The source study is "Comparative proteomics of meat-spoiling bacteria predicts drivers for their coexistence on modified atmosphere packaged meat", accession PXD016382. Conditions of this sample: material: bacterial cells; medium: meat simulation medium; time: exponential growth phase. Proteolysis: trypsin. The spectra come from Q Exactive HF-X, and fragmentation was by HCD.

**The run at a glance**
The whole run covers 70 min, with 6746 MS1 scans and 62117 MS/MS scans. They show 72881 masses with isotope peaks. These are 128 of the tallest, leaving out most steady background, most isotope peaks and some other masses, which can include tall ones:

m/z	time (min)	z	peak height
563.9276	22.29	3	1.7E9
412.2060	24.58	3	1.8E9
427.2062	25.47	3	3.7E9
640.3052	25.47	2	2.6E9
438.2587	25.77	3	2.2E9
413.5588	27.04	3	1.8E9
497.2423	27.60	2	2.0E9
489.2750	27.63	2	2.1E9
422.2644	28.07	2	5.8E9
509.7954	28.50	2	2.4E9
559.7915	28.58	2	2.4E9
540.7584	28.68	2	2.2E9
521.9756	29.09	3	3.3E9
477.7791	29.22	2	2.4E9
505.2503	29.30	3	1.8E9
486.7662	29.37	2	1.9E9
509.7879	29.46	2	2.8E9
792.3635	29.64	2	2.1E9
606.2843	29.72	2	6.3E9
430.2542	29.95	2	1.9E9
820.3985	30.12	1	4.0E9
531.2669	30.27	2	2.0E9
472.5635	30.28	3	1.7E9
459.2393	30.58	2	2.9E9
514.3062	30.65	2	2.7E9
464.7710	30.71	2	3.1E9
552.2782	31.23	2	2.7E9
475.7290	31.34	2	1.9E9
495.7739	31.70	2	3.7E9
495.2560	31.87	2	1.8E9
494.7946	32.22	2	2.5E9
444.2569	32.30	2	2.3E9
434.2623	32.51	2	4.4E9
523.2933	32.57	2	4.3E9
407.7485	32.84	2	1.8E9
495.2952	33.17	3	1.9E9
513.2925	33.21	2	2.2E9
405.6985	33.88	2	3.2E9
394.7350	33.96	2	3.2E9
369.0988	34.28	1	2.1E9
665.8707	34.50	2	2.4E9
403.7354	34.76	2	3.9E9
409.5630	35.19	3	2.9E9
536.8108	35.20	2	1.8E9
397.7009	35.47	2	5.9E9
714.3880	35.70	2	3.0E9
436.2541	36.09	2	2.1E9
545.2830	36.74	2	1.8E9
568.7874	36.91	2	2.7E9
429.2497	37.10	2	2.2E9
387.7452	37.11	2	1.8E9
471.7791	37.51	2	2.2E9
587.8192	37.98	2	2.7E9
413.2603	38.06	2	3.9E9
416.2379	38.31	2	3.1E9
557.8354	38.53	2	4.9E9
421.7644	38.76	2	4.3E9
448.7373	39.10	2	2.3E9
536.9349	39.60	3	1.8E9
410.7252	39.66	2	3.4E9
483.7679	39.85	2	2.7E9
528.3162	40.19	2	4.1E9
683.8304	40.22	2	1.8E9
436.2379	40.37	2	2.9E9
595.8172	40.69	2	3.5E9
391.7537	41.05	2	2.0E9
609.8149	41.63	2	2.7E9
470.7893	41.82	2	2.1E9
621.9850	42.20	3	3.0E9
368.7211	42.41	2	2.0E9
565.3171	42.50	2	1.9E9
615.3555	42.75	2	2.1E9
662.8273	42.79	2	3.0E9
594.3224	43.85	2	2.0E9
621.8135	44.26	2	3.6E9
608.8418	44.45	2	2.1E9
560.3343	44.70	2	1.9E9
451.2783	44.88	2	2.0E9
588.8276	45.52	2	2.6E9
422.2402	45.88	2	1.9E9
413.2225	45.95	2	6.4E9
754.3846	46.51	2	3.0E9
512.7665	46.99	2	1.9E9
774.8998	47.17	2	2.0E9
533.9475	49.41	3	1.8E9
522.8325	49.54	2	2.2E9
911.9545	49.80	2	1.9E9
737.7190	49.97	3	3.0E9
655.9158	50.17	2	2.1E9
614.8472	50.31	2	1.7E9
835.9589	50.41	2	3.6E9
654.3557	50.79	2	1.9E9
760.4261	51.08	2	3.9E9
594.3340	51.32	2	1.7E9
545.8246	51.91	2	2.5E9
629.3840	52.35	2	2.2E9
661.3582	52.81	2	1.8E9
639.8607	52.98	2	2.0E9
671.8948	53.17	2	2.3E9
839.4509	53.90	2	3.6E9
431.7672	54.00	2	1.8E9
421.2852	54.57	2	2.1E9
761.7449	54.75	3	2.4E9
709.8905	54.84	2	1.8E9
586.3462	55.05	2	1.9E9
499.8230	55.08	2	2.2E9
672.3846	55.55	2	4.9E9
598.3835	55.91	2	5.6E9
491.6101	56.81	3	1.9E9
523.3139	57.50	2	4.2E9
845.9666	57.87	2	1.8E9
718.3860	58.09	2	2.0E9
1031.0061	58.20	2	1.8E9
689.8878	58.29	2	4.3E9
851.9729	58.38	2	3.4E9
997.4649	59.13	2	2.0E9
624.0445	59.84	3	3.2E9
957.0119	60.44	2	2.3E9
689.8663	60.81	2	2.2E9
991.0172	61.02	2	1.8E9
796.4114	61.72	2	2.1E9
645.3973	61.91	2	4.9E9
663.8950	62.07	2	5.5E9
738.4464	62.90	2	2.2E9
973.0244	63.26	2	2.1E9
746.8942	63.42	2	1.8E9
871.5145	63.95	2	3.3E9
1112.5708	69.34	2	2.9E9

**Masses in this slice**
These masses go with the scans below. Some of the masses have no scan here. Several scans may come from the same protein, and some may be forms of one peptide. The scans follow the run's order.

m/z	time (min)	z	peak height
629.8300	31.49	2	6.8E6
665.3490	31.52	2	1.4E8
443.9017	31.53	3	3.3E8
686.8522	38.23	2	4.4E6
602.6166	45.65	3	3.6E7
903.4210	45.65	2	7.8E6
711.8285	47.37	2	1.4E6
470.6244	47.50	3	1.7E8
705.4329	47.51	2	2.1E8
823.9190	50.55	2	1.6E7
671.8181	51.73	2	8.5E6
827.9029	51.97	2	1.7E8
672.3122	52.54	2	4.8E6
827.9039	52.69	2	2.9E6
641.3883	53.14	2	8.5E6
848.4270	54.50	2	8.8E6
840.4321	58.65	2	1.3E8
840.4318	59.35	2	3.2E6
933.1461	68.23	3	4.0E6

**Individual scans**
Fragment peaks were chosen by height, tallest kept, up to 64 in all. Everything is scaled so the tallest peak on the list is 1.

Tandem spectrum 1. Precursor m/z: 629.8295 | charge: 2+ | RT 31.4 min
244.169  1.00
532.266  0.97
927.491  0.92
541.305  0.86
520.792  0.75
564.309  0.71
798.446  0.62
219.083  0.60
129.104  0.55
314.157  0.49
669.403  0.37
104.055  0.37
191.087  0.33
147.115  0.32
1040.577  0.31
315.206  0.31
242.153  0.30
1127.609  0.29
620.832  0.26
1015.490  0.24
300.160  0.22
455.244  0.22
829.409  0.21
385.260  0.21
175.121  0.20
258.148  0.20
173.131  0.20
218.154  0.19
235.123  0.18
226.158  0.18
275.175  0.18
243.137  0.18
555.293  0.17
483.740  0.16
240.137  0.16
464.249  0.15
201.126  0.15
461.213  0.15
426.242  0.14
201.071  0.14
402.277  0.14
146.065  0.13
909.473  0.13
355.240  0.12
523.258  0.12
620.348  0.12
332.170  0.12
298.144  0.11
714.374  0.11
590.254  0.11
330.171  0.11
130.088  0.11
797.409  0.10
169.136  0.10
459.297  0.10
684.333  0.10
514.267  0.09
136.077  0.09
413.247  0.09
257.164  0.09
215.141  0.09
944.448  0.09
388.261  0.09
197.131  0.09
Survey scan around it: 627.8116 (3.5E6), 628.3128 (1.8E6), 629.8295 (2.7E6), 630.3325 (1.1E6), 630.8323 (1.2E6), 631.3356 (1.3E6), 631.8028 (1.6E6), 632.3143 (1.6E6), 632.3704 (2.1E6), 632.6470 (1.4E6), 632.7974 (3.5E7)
Sequences that fit: {"MSIEEKPEAPK": "99%"}
Source protein: Glucose-1-phosphate thymidylyltransferase (rfbA, A0A2R7ZXY9)
Annotation: 104.055 immonium M; 129.104 y1-18; 130.088 y1-17; 147.115 y1; 173.131 int(SI-28); 191.087 a2; 201.071 b2-18; 201.126 int(SI); 215.141 int(IE-28); 219.083 b2; 226.158 y2-18; 240.137 int(EK-18); 243.137 int(IE); 244.169 y2; 258.148 int(EK); 298.144 int(PEA); 314.157 b3-18; 315.206 y3; 330.171 int(SIE); 332.170 b3; 426.242 y4-18; 455.244 y8-18(2+); 461.213 b4; 464.249 y8(2+); 520.792 y9(2+); 541.305 y5; 564.309 y10(2+); 590.254 b5; 669.403 y6; 798.446 y7; 909.473 y8-18; 927.491 y8; 944.448 b8; 1015.490 b9; 1040.577 y9; 1127.609 y10

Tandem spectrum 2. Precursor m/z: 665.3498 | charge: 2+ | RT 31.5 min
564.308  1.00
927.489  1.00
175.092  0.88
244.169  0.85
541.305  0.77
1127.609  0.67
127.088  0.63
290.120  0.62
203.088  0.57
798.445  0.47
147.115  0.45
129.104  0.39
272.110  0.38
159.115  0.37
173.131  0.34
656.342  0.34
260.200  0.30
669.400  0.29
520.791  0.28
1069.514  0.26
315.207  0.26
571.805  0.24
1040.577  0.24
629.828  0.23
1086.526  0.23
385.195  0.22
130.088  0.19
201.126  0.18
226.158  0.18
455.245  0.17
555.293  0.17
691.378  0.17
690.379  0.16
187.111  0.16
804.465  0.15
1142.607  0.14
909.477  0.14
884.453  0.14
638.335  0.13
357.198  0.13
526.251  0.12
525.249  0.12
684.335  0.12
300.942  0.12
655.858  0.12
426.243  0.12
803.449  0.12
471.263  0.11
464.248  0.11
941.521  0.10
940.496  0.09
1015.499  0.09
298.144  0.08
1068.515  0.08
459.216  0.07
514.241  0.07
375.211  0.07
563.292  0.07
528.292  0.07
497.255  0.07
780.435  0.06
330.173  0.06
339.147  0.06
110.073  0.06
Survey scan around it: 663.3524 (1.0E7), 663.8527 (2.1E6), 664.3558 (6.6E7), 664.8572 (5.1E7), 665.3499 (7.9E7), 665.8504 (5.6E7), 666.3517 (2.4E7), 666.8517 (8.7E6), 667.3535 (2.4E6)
Against scan 1, this peptide measures about 71.04 Da heavier. The two peak together, so the shorter may have broken off the longer in the ion source. The peaks in common include scan 1's y6, y7, y8, y8(2+), y9, y9(2+), y10 and y10(2+). Moved by the same mass: scan 1's b2 to 290.120 (b3 here), b8 to 1015.499 (b9 here), b9 to 1086.526 (b10 here).
Sequences that fit: {"AMSIEEKPEAPK": "99%"}
Source protein: Glucose-1-phosphate thymidylyltransferase (rfbA, A0A2R7ZXY9)
Annotation: 129.104 y1-18; 130.088 y1-17; 147.115 y1; 173.131 int(SI-28); 175.092 a2; 201.126 int(SI); 203.088 b2; 226.158 y2-18; 244.169 y2; 272.110 b3-18; 290.120 b3; 298.144 int(PEA); 315.207 y3; 330.173 int(SIE); 385.195 b4-18; 426.243 y4-18; 455.245 y8-18(2+); 459.216 int(SIEE); 464.248 y8(2+); 514.241 b5-18; 520.791 y9(2+); 541.305 y5; 564.308 y10(2+); 629.828 y11(2+); 656.342 precursor-18(2+); 669.400 y6; 780.435 y7-18; 798.445 y7; 909.477 y8-18; 927.489 y8; 1015.499 b9; 1040.577 y9; 1068.515 b10-18; 1086.526 b10; 1127.609 y10

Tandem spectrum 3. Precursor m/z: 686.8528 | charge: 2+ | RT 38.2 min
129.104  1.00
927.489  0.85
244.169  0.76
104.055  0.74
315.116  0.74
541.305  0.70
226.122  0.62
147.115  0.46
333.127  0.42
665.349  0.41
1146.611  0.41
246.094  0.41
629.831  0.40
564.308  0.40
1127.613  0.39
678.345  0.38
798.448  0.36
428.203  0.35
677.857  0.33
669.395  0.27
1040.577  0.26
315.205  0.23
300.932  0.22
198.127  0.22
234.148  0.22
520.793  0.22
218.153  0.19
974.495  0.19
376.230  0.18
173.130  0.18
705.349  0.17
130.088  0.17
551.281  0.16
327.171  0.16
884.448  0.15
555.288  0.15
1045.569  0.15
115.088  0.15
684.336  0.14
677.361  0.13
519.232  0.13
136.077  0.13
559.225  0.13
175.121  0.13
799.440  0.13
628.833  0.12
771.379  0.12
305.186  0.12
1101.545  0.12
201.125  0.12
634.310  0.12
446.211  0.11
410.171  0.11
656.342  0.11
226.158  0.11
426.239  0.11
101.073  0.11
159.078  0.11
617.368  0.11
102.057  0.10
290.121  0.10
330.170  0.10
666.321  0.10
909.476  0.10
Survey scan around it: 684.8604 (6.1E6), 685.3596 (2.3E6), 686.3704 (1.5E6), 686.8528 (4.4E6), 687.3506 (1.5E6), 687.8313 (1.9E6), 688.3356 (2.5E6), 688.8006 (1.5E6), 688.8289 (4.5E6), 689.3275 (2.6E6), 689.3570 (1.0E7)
Relative to scan 2, the neutral mass is about 43.01 Da heavier. The peaks in common include that scan's y6, y7, y8, y9, y9(2+), y10, y10(2+) and y11(2+). Shifted by that mass: scan 2's b2 to 246.094, b3 to 333.127.
Sequences that fit: {"[+43.0058]-AMSIEEKPEAPK": "90%"}
Source protein: Glucose-1-phosphate thymidylyltransferase (rfbA, A0A2R7ZXY9)
Annotation: 102.057 immonium E; 104.055 immonium M; 129.104 y1-18; 130.088 y1-17; 147.115 y1; 173.130 int(SI-28); 201.125 int(SI); 226.158 y2-18; 244.169 y2; 246.094 b2; 315.116 b3-18; 315.205 y3; 330.170 int(SIE); 333.127 b3; 426.239 y4-18; 428.203 b4-18; 446.211 b4; 520.793 y9(2+); 541.305 y5; 564.308 y10(2+); 629.831 y11(2+); 669.395 y6; 678.345 precursor-17(2+); 798.448 y7; 909.476 y8-18; 927.489 y8; 1040.577 y9; 1127.613 y10

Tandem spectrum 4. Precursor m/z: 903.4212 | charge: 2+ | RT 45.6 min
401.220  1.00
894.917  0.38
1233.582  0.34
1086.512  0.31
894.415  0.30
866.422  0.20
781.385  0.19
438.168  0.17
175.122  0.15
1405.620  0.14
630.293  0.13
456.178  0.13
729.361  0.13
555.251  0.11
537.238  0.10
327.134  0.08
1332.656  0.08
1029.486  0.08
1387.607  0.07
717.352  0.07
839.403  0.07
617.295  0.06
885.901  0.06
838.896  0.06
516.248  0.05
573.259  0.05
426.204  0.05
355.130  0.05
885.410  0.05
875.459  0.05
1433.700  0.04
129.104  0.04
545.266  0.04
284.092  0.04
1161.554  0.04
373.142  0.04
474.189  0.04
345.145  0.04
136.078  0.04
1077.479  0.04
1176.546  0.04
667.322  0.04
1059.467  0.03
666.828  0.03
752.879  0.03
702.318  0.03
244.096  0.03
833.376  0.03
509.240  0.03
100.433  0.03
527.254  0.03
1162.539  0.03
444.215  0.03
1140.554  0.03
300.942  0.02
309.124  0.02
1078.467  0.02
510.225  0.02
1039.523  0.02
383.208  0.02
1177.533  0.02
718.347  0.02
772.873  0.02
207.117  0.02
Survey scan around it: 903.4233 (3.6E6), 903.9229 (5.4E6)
Sequences that fit: {"EN[+0.9840]GATVFGYHVNDPER": "98%"}
Source protein: Glucose-1-phosphate thymidylyltransferase (rfbA, A0A2R7ZXY9)
Annotation: 136.078 immonium Y; 175.122 y1; 244.096 int(N[+0.9840]GA); 284.092 b3-18; 327.134 int(NDP); 345.145 a4; 355.130 b4-18; 373.142 b4; 383.208 y3-18; 401.220 y3; 426.204 int(VNDP); 456.178 b5-18; 474.189 b5; 516.248 y4; 545.266 a6; 555.251 b6-18; 573.259 b6; 617.295 y10(2+); 630.293 y5; 666.828 y11(2+); 702.318 b7-18; 717.352 y12(2+); 729.361 y6; 752.879 y13(2+); 772.873 y14-17(2+); 781.385 y14(2+); 838.896 y15(2+); 839.403 y15(2+) 13C; 866.422 y7; 894.415 precursor-18(2+); 894.917 precursor-18(2+) 13C; 1029.486 y8; 1059.467 b10-18; 1077.479 b10; 1086.512 y9; 1176.546 b11; 1233.582 y10; 1332.656 y11; 1387.607 b13-18; 1405.620 b13; 1433.700 y12

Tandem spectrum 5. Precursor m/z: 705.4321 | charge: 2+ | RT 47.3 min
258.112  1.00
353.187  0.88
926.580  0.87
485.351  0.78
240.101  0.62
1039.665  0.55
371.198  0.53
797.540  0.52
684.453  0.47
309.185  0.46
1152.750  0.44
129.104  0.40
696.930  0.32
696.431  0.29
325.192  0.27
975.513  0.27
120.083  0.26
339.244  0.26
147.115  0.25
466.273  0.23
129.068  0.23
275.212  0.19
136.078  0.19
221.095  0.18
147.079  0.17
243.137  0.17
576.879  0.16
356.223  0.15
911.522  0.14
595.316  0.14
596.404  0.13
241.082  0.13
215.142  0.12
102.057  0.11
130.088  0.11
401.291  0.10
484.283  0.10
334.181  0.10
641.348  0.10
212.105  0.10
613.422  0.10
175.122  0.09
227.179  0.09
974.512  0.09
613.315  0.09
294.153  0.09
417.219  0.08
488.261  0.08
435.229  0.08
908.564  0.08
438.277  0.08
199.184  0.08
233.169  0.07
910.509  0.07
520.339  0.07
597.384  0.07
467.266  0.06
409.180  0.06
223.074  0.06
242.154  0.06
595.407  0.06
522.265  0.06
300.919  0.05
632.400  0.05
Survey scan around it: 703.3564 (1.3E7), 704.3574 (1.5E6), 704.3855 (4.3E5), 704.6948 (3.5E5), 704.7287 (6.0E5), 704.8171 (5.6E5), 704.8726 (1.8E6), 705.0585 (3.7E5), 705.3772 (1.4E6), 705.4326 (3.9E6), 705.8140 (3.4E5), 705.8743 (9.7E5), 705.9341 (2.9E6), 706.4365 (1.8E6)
Sequences that fit: {"EQLLELAQPLKK": "99%"}
Source protein: Glucose-1-phosphate thymidylyltransferase (rfbA, A0A2R7ZXY9)
Annotation: 102.057 a1; 129.104 y1-18; 130.088 y1-17; 147.115 y1; 199.184 int(LL-28); 215.142 int(LE-28); 227.179 int(LL); 240.101 b2-18; 241.082 b2-17; 242.154 int(QL); 243.137 int(LE); 258.112 b2; 275.212 y2; 339.244 int(PLK); 353.187 b3-18; 356.223 int(LLE); 371.198 b3; 466.273 b4-18; 484.283 b4; 485.351 y4; 520.339 y9(2+); 576.879 y10(2+); 595.316 b5-18; 632.400 y11-17(2+); 684.453 y6; 696.431 precursor-18(2+); 696.930 precursor-18(2+) 13C; 797.540 y7; 908.564 y8-18; 926.580 y8; 1039.665 y9; 1152.750 y10

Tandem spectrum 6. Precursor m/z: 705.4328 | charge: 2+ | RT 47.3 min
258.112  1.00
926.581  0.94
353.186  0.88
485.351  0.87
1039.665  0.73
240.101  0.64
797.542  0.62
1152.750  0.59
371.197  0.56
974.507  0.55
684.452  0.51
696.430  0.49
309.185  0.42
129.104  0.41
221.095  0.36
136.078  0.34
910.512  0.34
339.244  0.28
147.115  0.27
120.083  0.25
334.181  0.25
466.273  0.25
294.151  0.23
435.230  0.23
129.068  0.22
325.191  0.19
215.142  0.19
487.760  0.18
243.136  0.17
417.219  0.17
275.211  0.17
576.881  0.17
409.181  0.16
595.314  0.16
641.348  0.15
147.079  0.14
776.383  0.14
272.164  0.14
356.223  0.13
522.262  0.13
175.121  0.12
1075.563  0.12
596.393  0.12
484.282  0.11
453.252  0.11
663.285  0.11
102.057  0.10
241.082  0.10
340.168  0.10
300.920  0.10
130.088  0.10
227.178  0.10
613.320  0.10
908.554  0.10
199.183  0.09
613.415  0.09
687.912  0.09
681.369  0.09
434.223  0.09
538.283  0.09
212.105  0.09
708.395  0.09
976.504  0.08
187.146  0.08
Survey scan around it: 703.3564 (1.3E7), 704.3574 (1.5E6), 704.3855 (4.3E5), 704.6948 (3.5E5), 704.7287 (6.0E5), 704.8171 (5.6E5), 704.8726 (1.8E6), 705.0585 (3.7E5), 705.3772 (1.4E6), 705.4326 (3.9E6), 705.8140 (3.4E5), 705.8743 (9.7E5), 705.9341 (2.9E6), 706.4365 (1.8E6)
The same precursor as scan 5 and at about the same time. The peaks in common include that scan's y2, y4, y6, y7, y8, y9, y10 and y10(2+).
Sequences that fit: {"EQLLELAQPLKK": "99%"}
Source protein: Glucose-1-phosphate thymidylyltransferase (rfbA, A0A2R7ZXY9)
Annotation: 102.057 a1; 129.104 y1-18; 130.088 y1-17; 147.115 y1; 199.183 int(LL-28); 215.142 int(LE-28); 227.178 int(LL); 240.101 b2-18; 241.082 b2-17; 243.136 int(LE); 258.112 b2; 275.211 y2; 339.244 int(PLK); 353.186 b3-18; 356.223 int(LLE); 371.197 b3; 466.273 b4-18; 484.282 b4; 485.351 y4; 576.881 y10(2+); 595.314 b5-18; 613.415 y5; 684.452 y6; 696.430 precursor-18(2+); 708.395 b6-18; 797.542 y7; 926.581 y8; 1039.665 y9; 1152.750 y10

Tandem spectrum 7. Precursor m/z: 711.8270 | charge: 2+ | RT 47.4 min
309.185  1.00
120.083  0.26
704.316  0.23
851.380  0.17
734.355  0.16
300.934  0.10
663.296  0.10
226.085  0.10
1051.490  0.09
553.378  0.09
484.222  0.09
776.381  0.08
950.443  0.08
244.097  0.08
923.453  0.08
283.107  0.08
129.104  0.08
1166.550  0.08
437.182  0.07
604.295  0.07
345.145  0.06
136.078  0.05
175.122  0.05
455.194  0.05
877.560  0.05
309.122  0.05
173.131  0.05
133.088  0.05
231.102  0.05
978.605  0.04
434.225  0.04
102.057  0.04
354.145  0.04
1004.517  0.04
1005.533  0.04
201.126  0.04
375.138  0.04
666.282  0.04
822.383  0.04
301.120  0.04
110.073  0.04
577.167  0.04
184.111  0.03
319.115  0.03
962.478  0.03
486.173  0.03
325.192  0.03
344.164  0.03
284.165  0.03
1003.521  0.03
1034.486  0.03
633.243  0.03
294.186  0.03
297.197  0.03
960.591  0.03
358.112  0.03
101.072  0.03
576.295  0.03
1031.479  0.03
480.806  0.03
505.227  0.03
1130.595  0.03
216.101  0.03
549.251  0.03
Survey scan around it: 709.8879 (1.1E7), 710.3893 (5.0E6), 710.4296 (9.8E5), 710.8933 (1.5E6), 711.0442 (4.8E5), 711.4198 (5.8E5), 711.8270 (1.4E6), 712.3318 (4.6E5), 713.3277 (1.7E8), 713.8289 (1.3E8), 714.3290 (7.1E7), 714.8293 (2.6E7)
Sequences that fit: {"ENGATVFGYHVND": "99%"}
Source protein: Glucose-1-phosphate thymidylyltransferase (rfbA, A0A2R7ZXY9)
Annotation: 102.057 a1; 110.073 immonium H; 120.083 immonium F; 136.078 immonium Y; 216.101 a2; 226.085 b2-18; 244.097 b2; 283.107 b3-18; 301.120 b3; 344.164 int(NGAT); 354.145 b4-18; 455.194 b5-18; 484.222 y4; 505.227 int(FGYH); 704.316 y6; 776.381 b8; 851.380 y7; 950.443 y8; 1034.486 y9-17; 1051.490 y9

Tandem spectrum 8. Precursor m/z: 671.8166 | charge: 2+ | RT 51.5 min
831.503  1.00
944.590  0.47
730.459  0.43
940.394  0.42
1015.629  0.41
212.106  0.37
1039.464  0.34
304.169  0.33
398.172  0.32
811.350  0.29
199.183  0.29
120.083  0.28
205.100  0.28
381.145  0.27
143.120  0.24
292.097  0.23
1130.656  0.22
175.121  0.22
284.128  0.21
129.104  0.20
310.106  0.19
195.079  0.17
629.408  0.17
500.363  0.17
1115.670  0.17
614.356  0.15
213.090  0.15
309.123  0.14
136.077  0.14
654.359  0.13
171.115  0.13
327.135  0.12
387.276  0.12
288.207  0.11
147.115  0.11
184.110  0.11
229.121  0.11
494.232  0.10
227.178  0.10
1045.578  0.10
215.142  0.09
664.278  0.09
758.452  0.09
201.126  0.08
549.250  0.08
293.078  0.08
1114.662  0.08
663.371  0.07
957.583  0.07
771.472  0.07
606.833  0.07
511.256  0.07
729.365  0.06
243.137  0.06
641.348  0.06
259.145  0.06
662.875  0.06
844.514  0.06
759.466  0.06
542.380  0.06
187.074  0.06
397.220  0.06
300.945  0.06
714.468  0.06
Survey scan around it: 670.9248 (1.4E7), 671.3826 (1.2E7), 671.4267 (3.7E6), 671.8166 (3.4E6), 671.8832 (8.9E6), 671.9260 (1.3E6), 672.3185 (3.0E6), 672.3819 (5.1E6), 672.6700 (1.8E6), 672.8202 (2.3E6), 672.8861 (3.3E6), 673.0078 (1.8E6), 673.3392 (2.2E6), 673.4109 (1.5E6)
Sequences that fit: {"FGVVEFDENMR": "99%"}
Source protein: Glucose-1-phosphate thymidylyltransferase (rfbA, A0A2R7ZXY9)
Annotation: 120.083 immonium F; 175.121 y1; 205.100 b2; 304.169 b3; 549.250 y4; 664.278 y5; 811.350 y6; 940.394 y7; 1039.464 y8
Probable co-eluting peptide: NPDALTTEIVLR, charge 2, m/z 671.38; its peaks: 212.106 b2; 288.207 y2; 327.135 b3; 387.276 y3; 398.172 b4; 500.363 y4; 511.256 b5; 629.408 y5; 730.459 y6; 831.503 y7; 944.590 y8; 1015.629 y9; 1130.656 y10

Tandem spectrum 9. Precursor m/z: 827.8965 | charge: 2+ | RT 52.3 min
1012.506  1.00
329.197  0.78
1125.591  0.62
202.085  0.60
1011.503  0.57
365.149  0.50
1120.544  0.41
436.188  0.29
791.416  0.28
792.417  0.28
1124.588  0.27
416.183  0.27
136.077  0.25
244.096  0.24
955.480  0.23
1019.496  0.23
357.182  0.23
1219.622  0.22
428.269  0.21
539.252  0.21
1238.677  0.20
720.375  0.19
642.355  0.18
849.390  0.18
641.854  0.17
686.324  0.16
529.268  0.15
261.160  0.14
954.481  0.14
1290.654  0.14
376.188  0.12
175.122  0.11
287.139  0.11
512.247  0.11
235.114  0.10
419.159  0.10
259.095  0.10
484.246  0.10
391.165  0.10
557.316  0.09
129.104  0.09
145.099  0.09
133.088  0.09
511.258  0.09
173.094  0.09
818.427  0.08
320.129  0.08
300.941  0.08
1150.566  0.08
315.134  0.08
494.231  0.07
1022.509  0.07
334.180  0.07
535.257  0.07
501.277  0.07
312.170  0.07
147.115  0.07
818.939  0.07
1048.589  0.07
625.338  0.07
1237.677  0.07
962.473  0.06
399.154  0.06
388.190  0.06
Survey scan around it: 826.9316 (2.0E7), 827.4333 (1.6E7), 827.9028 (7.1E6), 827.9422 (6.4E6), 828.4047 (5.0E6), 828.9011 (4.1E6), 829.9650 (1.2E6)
Sequences that fit: {"SNYAVTGLYFYDNK": "90%"}
Source protein: Glucose-1-phosphate thymidylyltransferase (rfbA, A0A2R7ZXY9)
Annotation: 129.104 y1-18; 136.077 immonium Y; 147.115 y1; 202.085 b2; 261.160 y2; 334.180 int(YAV); 365.149 b3; 376.188 y3; 419.159 b4-17; 436.188 b4; 535.257 b5; 539.252 y4; 686.324 y5; 849.390 y6; 962.473 y7; 1019.496 y8; 1120.544 y9; 1219.622 y10; 1290.654 y11
Probable co-eluting peptide: TANELLGYAYEVPGR, charge 2, m/z 826.94; its peaks: 173.094 b2; 175.122 y1; 287.139 b3; 329.197 y3; 416.183 b4; 428.269 y4; 529.268 b5; 642.355 b6; 720.375 y6; 791.416 y7; 954.481 y8; 1011.503 y9; 1124.588 y10; 1237.677 y11

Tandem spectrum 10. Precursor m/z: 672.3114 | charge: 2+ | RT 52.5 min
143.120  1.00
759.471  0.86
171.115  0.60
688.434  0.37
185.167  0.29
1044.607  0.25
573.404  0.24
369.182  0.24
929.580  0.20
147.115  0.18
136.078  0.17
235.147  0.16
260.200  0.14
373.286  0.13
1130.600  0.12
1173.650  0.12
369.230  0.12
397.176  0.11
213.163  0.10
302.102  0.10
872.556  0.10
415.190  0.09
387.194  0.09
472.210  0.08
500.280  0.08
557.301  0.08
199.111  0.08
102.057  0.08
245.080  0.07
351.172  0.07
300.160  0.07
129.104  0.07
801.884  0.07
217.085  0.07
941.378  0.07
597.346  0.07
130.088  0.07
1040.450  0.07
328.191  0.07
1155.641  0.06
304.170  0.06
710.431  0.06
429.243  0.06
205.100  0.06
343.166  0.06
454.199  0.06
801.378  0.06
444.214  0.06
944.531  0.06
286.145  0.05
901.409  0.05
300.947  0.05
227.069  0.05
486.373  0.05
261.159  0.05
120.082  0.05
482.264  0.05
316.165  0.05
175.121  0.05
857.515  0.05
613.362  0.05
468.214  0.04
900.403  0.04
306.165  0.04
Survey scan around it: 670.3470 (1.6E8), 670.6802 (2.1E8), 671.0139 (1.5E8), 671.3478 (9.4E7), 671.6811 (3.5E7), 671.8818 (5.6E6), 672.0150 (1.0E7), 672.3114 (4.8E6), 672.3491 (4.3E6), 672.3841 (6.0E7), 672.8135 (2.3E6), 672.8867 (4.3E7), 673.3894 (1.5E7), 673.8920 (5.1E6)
Compared with scan 8, this peptide measures about 0.99 Da heavier. Recurring here: scan 8's b2, b3 and y1. Moved by the same mass: that scan's y7 to 941.378, y8 to 1040.450.
Sequences that fit: {"FGVVEFDEN[+0.9840]MR": "50%"}
Source protein: Glucose-1-phosphate thymidylyltransferase (rfbA, A0A2R7ZXY9), if the peptide is right
Annotation: 102.057 immonium E; 120.082 immonium F; 175.121 y1; 205.100 b2; 304.170 b3; 306.165 y2; 941.378 y7; 1040.450 y8

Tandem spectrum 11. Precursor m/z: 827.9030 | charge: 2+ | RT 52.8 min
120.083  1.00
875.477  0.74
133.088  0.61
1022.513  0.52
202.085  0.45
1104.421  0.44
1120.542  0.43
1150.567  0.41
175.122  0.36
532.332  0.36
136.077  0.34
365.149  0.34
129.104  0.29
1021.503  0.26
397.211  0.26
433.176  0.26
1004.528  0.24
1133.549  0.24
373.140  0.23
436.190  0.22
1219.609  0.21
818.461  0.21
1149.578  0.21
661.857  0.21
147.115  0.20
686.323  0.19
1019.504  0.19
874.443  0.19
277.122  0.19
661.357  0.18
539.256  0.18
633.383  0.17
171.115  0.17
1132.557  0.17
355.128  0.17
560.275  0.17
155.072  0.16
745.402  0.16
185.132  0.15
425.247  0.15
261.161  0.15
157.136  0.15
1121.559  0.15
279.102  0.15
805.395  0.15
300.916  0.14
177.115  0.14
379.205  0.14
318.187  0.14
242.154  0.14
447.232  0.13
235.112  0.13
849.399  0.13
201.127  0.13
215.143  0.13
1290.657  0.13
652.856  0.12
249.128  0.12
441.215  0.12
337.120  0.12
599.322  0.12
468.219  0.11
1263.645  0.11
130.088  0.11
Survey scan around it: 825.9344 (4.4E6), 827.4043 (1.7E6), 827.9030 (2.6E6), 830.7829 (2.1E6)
The same precursor as scan 9. The peaks in common include scan 9's y2, y4, y5, y6, y8, y9, y10 and y11.
Sequences that fit: {"SNYAVTGLYFYDNK": "99%"}
Source protein: Glucose-1-phosphate thymidylyltransferase (rfbA, A0A2R7ZXY9)
Annotation: 120.083 immonium F; 129.104 y1-18; 130.088 y1-17; 136.077 immonium Y; 147.115 y1; 202.085 b2; 261.161 y2; 365.149 b3; 436.190 b4; 539.256 y4; 686.323 y5; 849.399 y6; 1019.504 y8; 1120.542 y9; 1219.609 y10; 1290.657 y11

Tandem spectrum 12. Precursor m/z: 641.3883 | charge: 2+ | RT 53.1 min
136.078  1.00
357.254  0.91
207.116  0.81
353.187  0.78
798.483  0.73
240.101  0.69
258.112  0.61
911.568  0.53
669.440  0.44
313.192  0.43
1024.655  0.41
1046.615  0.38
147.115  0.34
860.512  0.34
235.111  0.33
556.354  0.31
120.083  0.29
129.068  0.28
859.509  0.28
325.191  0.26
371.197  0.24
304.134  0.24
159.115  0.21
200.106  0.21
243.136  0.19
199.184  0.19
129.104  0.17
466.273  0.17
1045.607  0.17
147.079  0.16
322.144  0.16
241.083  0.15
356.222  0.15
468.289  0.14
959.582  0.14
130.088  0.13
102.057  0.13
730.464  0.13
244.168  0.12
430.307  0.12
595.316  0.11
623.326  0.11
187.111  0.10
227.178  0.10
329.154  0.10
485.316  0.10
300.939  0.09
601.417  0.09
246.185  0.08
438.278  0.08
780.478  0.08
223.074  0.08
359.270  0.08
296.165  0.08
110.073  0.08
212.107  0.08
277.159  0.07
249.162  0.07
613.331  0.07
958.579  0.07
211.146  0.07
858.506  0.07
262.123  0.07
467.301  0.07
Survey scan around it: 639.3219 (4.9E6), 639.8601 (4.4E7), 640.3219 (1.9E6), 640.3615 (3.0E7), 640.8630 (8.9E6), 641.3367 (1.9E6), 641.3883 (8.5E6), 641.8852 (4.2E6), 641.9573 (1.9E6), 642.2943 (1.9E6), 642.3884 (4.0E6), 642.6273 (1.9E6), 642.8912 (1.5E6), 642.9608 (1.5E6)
Against scan 5, the neutral mass is about 128.09 Da lighter. Recurring here: that scan's b2, b3 and y1. Moved by the same mass: that scan's y4 to 357.254 (y3 here), y6 to 556.354 (y5 here), y7 to 669.440 (y6 here), y8 to 798.483 (y7 here), y9 to 911.568 (y8 here).
Sequences that fit: {"EQLLELAQPLK": "90%"}
Source protein: Glucose-1-phosphate thymidylyltransferase (rfbA, A0A2R7ZXY9)
Annotation: 102.057 a1; 129.104 y1-18; 130.088 y1-17; 147.115 y1; 199.184 int(LL-28); 200.106 int(AQ); 211.146 int(PL); 227.178 int(LL); 240.101 b2-18; 241.083 b2-17; 243.136 int(LE); 258.112 b2; 313.192 int(LAQ); 353.187 b3-18; 356.222 int(LLE); 357.254 y3; 371.197 b3; 466.273 b4-18; 467.301 y4-18; 468.289 y4-17; 485.316 y4; 556.354 y5; 595.316 b5-18; 613.331 b5; 669.440 y6; 780.478 y7-18; 798.483 y7; 911.568 y8; 1024.655 y9
Probable co-eluting peptide: AYSVEEAVALVK, charge 2, m/z 639.86; its peaks: 235.111 b2; 246.185 y2; 322.144 b3; 359.270 y3; 430.307 y4; 858.506 y8

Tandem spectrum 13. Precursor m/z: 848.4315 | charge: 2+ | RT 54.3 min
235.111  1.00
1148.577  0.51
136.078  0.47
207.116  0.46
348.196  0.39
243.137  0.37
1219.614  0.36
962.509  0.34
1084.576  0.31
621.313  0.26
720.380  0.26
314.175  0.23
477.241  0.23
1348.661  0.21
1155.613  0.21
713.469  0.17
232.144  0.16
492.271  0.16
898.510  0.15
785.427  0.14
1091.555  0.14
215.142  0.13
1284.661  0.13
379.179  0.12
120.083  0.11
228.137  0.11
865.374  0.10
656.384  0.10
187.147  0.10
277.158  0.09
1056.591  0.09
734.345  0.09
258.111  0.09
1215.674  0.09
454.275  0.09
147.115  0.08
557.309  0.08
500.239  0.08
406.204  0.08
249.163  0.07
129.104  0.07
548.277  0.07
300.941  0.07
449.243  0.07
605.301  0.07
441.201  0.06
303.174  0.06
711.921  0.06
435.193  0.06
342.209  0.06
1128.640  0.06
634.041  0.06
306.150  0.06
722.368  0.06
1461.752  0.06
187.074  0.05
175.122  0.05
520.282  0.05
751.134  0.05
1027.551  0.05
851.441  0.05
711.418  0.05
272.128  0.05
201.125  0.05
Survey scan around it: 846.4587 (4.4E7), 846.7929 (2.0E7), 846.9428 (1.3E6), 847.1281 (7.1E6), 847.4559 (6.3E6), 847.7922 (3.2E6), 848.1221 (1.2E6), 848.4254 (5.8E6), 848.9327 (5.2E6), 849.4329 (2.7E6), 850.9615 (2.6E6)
Sequences that fit: {"AYLEAGELEVELM[+15.9949]GR": "99%"}
Source protein: Glucose-1-phosphate thymidylyltransferase (rfbA, A0A2R7ZXY9)
Annotation: 136.078 immonium Y; 175.122 y1; 187.074 int(GE); 207.116 a2; 215.142 int(LE-28); 232.144 y2; 235.111 b2; 243.137 int(LE); 249.163 int(YL-28); 258.111 int(EAG); 277.158 int(YL); 314.175 int(LEA); 342.209 int(LEV); 348.196 b3; 379.179 y3; 406.204 int(YLE); 449.243 a4; 477.241 b4; 492.271 y4; 520.282 a5; 548.277 b5; 557.309 y5-64; 605.301 b6; 621.313 y5; 656.384 y6-64; 720.380 y6; 722.368 y13-18(2+); 734.345 b7; 785.427 y7-64; 898.510 y8-64; 962.509 y8; 1027.551 y9-64; 1084.576 y10-64; 1091.555 y9; 1148.577 y10; 1155.613 y11-64; 1219.614 y11; 1284.661 y12-64; 1348.661 y12; 1461.752 y13

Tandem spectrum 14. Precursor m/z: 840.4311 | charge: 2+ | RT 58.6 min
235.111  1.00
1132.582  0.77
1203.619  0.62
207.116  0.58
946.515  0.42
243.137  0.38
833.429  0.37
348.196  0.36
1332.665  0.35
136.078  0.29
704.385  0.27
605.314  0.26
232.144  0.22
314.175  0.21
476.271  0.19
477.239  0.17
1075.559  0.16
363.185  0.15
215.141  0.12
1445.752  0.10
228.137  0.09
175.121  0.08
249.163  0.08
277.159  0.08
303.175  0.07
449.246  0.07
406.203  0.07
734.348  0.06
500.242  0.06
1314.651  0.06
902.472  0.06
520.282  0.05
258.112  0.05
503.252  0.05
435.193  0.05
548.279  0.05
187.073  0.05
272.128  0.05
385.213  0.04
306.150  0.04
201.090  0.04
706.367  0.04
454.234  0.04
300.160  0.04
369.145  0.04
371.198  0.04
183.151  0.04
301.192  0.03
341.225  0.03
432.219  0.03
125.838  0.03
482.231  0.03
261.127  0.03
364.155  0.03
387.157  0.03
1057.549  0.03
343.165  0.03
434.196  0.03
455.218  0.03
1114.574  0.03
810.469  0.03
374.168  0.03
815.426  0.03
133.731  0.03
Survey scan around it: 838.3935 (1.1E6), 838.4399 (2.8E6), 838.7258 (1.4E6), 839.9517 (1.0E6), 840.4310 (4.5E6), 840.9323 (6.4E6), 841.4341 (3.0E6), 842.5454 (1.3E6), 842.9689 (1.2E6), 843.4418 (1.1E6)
Against scan 13, the neutral mass is about 16.00 Da lighter. Shared peaks include scan 13's b2, b3, b4, b5, b7, y1 and y2. Shifted by that mass: that scan's y3 to 363.185, y4 to 476.271, y5 to 605.314, y6 to 704.385, y8 to 946.515.
Sequences that fit: {"AYLEAGELEVELMGR": "99%"}
Source protein: Glucose-1-phosphate thymidylyltransferase (rfbA, A0A2R7ZXY9)
Annotation: 136.078 immonium Y; 175.121 y1; 187.073 int(GE); 201.090 int(EA); 207.116 a2; 215.141 int(LE-28); 232.144 y2; 235.111 b2; 243.137 int(LE); 249.163 int(YL-28); 258.112 int(EAG); 277.159 int(YL); 300.160 int(GEL); 314.175 int(LEA); 348.196 b3; 363.185 y3; 371.198 int(LEAG); 387.157 int(EAGE); 406.203 int(YLE); 449.246 a4; 476.271 y4; 477.239 b4; 520.282 a5; 548.279 b5; 605.314 y5; 704.385 y6; 734.348 b7; 815.426 y7-18; 833.429 y7; 946.515 y8; 1057.549 y9-18; 1075.559 y9; 1114.574 y10-18; 1132.582 y10; 1203.619 y11; 1314.651 y12-18; 1332.665 y12; 1445.752 y13

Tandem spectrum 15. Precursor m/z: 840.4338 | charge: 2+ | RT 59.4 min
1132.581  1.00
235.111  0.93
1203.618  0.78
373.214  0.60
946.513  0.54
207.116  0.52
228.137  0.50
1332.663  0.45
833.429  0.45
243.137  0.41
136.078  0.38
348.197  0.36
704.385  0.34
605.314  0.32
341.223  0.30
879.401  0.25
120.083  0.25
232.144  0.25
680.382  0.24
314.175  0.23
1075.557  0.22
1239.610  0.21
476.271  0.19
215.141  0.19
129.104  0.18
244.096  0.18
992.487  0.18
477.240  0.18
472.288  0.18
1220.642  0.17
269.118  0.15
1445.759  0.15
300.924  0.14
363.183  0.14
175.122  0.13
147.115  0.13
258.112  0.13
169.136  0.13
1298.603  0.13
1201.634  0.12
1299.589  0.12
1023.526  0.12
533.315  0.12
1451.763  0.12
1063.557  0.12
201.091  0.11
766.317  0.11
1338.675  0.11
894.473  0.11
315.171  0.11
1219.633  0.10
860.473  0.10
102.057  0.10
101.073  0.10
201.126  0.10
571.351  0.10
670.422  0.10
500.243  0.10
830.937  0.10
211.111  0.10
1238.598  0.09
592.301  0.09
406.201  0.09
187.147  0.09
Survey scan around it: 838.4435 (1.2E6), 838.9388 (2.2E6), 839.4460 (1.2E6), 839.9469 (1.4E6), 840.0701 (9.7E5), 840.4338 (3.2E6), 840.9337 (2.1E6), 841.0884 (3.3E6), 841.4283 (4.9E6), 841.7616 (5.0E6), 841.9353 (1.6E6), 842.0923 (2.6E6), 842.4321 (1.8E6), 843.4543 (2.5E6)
Same precursor as scan 14. Shared peaks include that scan's y6, y7, y8, y9, y10, y11, y12 and y13.
Sequences that fit: {"AYLEAGELEVELMGR": "99%"}
Source protein: Glucose-1-phosphate thymidylyltransferase (rfbA, A0A2R7ZXY9)
Annotation: 102.057 immonium E; 136.078 immonium Y; 175.122 y1; 201.091 int(EA); 207.116 a2; 215.141 int(LE-28); 232.144 y2; 235.111 b2; 243.137 int(LE); 258.112 int(EAG); 314.175 int(LEA); 348.197 b3; 363.183 y3; 406.201 int(YLE); 476.271 y4; 477.240 b4; 605.314 y5; 704.385 y6; 833.429 y7; 946.513 y8; 1075.557 y9; 1132.581 y10; 1203.618 y11; 1332.663 y12; 1445.759 y13

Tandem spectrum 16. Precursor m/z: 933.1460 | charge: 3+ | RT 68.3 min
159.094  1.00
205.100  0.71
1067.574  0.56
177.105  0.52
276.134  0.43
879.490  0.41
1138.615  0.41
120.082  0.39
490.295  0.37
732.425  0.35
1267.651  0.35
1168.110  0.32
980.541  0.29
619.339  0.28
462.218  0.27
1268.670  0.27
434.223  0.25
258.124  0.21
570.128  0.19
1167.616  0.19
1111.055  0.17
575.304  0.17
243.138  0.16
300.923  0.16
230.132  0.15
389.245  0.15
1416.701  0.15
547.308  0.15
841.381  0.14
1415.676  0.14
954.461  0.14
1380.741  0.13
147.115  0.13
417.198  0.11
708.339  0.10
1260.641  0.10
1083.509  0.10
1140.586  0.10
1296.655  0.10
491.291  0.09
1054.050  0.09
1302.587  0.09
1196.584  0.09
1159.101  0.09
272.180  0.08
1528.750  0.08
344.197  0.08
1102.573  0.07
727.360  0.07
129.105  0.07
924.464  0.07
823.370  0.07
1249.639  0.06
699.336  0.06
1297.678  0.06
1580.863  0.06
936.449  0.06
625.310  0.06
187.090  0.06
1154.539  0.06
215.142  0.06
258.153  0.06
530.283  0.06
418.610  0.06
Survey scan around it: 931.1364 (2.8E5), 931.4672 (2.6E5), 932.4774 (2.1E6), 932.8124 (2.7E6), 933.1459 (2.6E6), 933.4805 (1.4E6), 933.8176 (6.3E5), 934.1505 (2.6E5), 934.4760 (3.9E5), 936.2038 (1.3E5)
Sequences that fit: {"GFAWLDTGTHESLLEASTFIETIEK as its M+2 isotope": "99%"}
Source protein: Glucose-1-phosphate thymidylyltransferase (rfbA, A0A2R7ZXY9)
Annotation: 120.082 immonium F; 129.105 y1-18; 147.115 y1; 159.094 immonium W; 177.105 a2; 187.090 b2-18; 205.100 b2; 215.142 int(TI); 243.138 int(LE); 258.124 b3-18; 258.153 y2-18; 276.134 b3; 389.245 y3; 434.223 a4; 462.218 b4; 490.295 y4; 547.308 a5; 575.304 b5; 619.339 y5; 699.336 b13-18(2+); 708.339 b13(2+); 732.425 y6; 879.490 y7; 980.541 y8; 1067.574 y9; 1111.055 y20(2+); 1138.615 y10; 1159.101 y21-17(2+); 1167.616 y21(2+); 1168.110 y21(2+) 13C; 1249.639 y11-18; 1260.641 b23(2+); 1267.651 y11; 1302.587 b12; 1380.741 y12; 1415.676 b13; 1528.750 b14; 1580.863 y14

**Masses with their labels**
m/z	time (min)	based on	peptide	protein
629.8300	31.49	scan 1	MSIEEKPEAPK	rfbA
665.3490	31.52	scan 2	AMSIEEKPEAPK	rfbA
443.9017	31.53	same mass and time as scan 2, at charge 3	AMSIEEKPEAPK	rfbA
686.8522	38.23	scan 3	[+43.0058]-AMSIEEKPEAPK	rfbA
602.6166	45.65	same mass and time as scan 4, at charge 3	EN[+0.9840]GATVFGYHVNDPER	rfbA
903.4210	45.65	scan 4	EN[+0.9840]GATVFGYHVNDPER	rfbA
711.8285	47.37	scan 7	ENGATVFGYHVND	rfbA
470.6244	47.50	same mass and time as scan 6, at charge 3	EQLLELAQPLKK	rfbA
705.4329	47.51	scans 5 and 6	EQLLELAQPLKK	rfbA
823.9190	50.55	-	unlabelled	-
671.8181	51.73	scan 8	FGVVEFDENMR	rfbA
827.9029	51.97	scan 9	SNYAVTGLYFYDNK	rfbA
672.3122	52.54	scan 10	FGVVEFDEN[+0.9840]MR (uncertain)	rfbA, if the peptide is right
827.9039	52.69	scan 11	SNYAVTGLYFYDNK	rfbA
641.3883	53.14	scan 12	EQLLELAQPLK	rfbA
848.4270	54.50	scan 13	AYLEAGELEVELM[+15.9949]GR	rfbA
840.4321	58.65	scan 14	AYLEAGELEVELMGR	rfbA
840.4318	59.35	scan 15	AYLEAGELEVELMGR	rfbA
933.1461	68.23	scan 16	GFAWLDTGTHESLLEASTFIETIEK as its M+2 isotope	rfbA

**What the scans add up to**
- Scans 1, 2, 3, 4, 5, 6, 7, 8, 9, 11, 12, 13, 14, 15 and 16: 10 peptides of Glucose-1-phosphate thymidylyltransferase (rfbA, A0A2R7ZXY9). These scans cover residues 127-179, 203-242 and 264-275 of its 290 residues. Scan 10 may belong here too.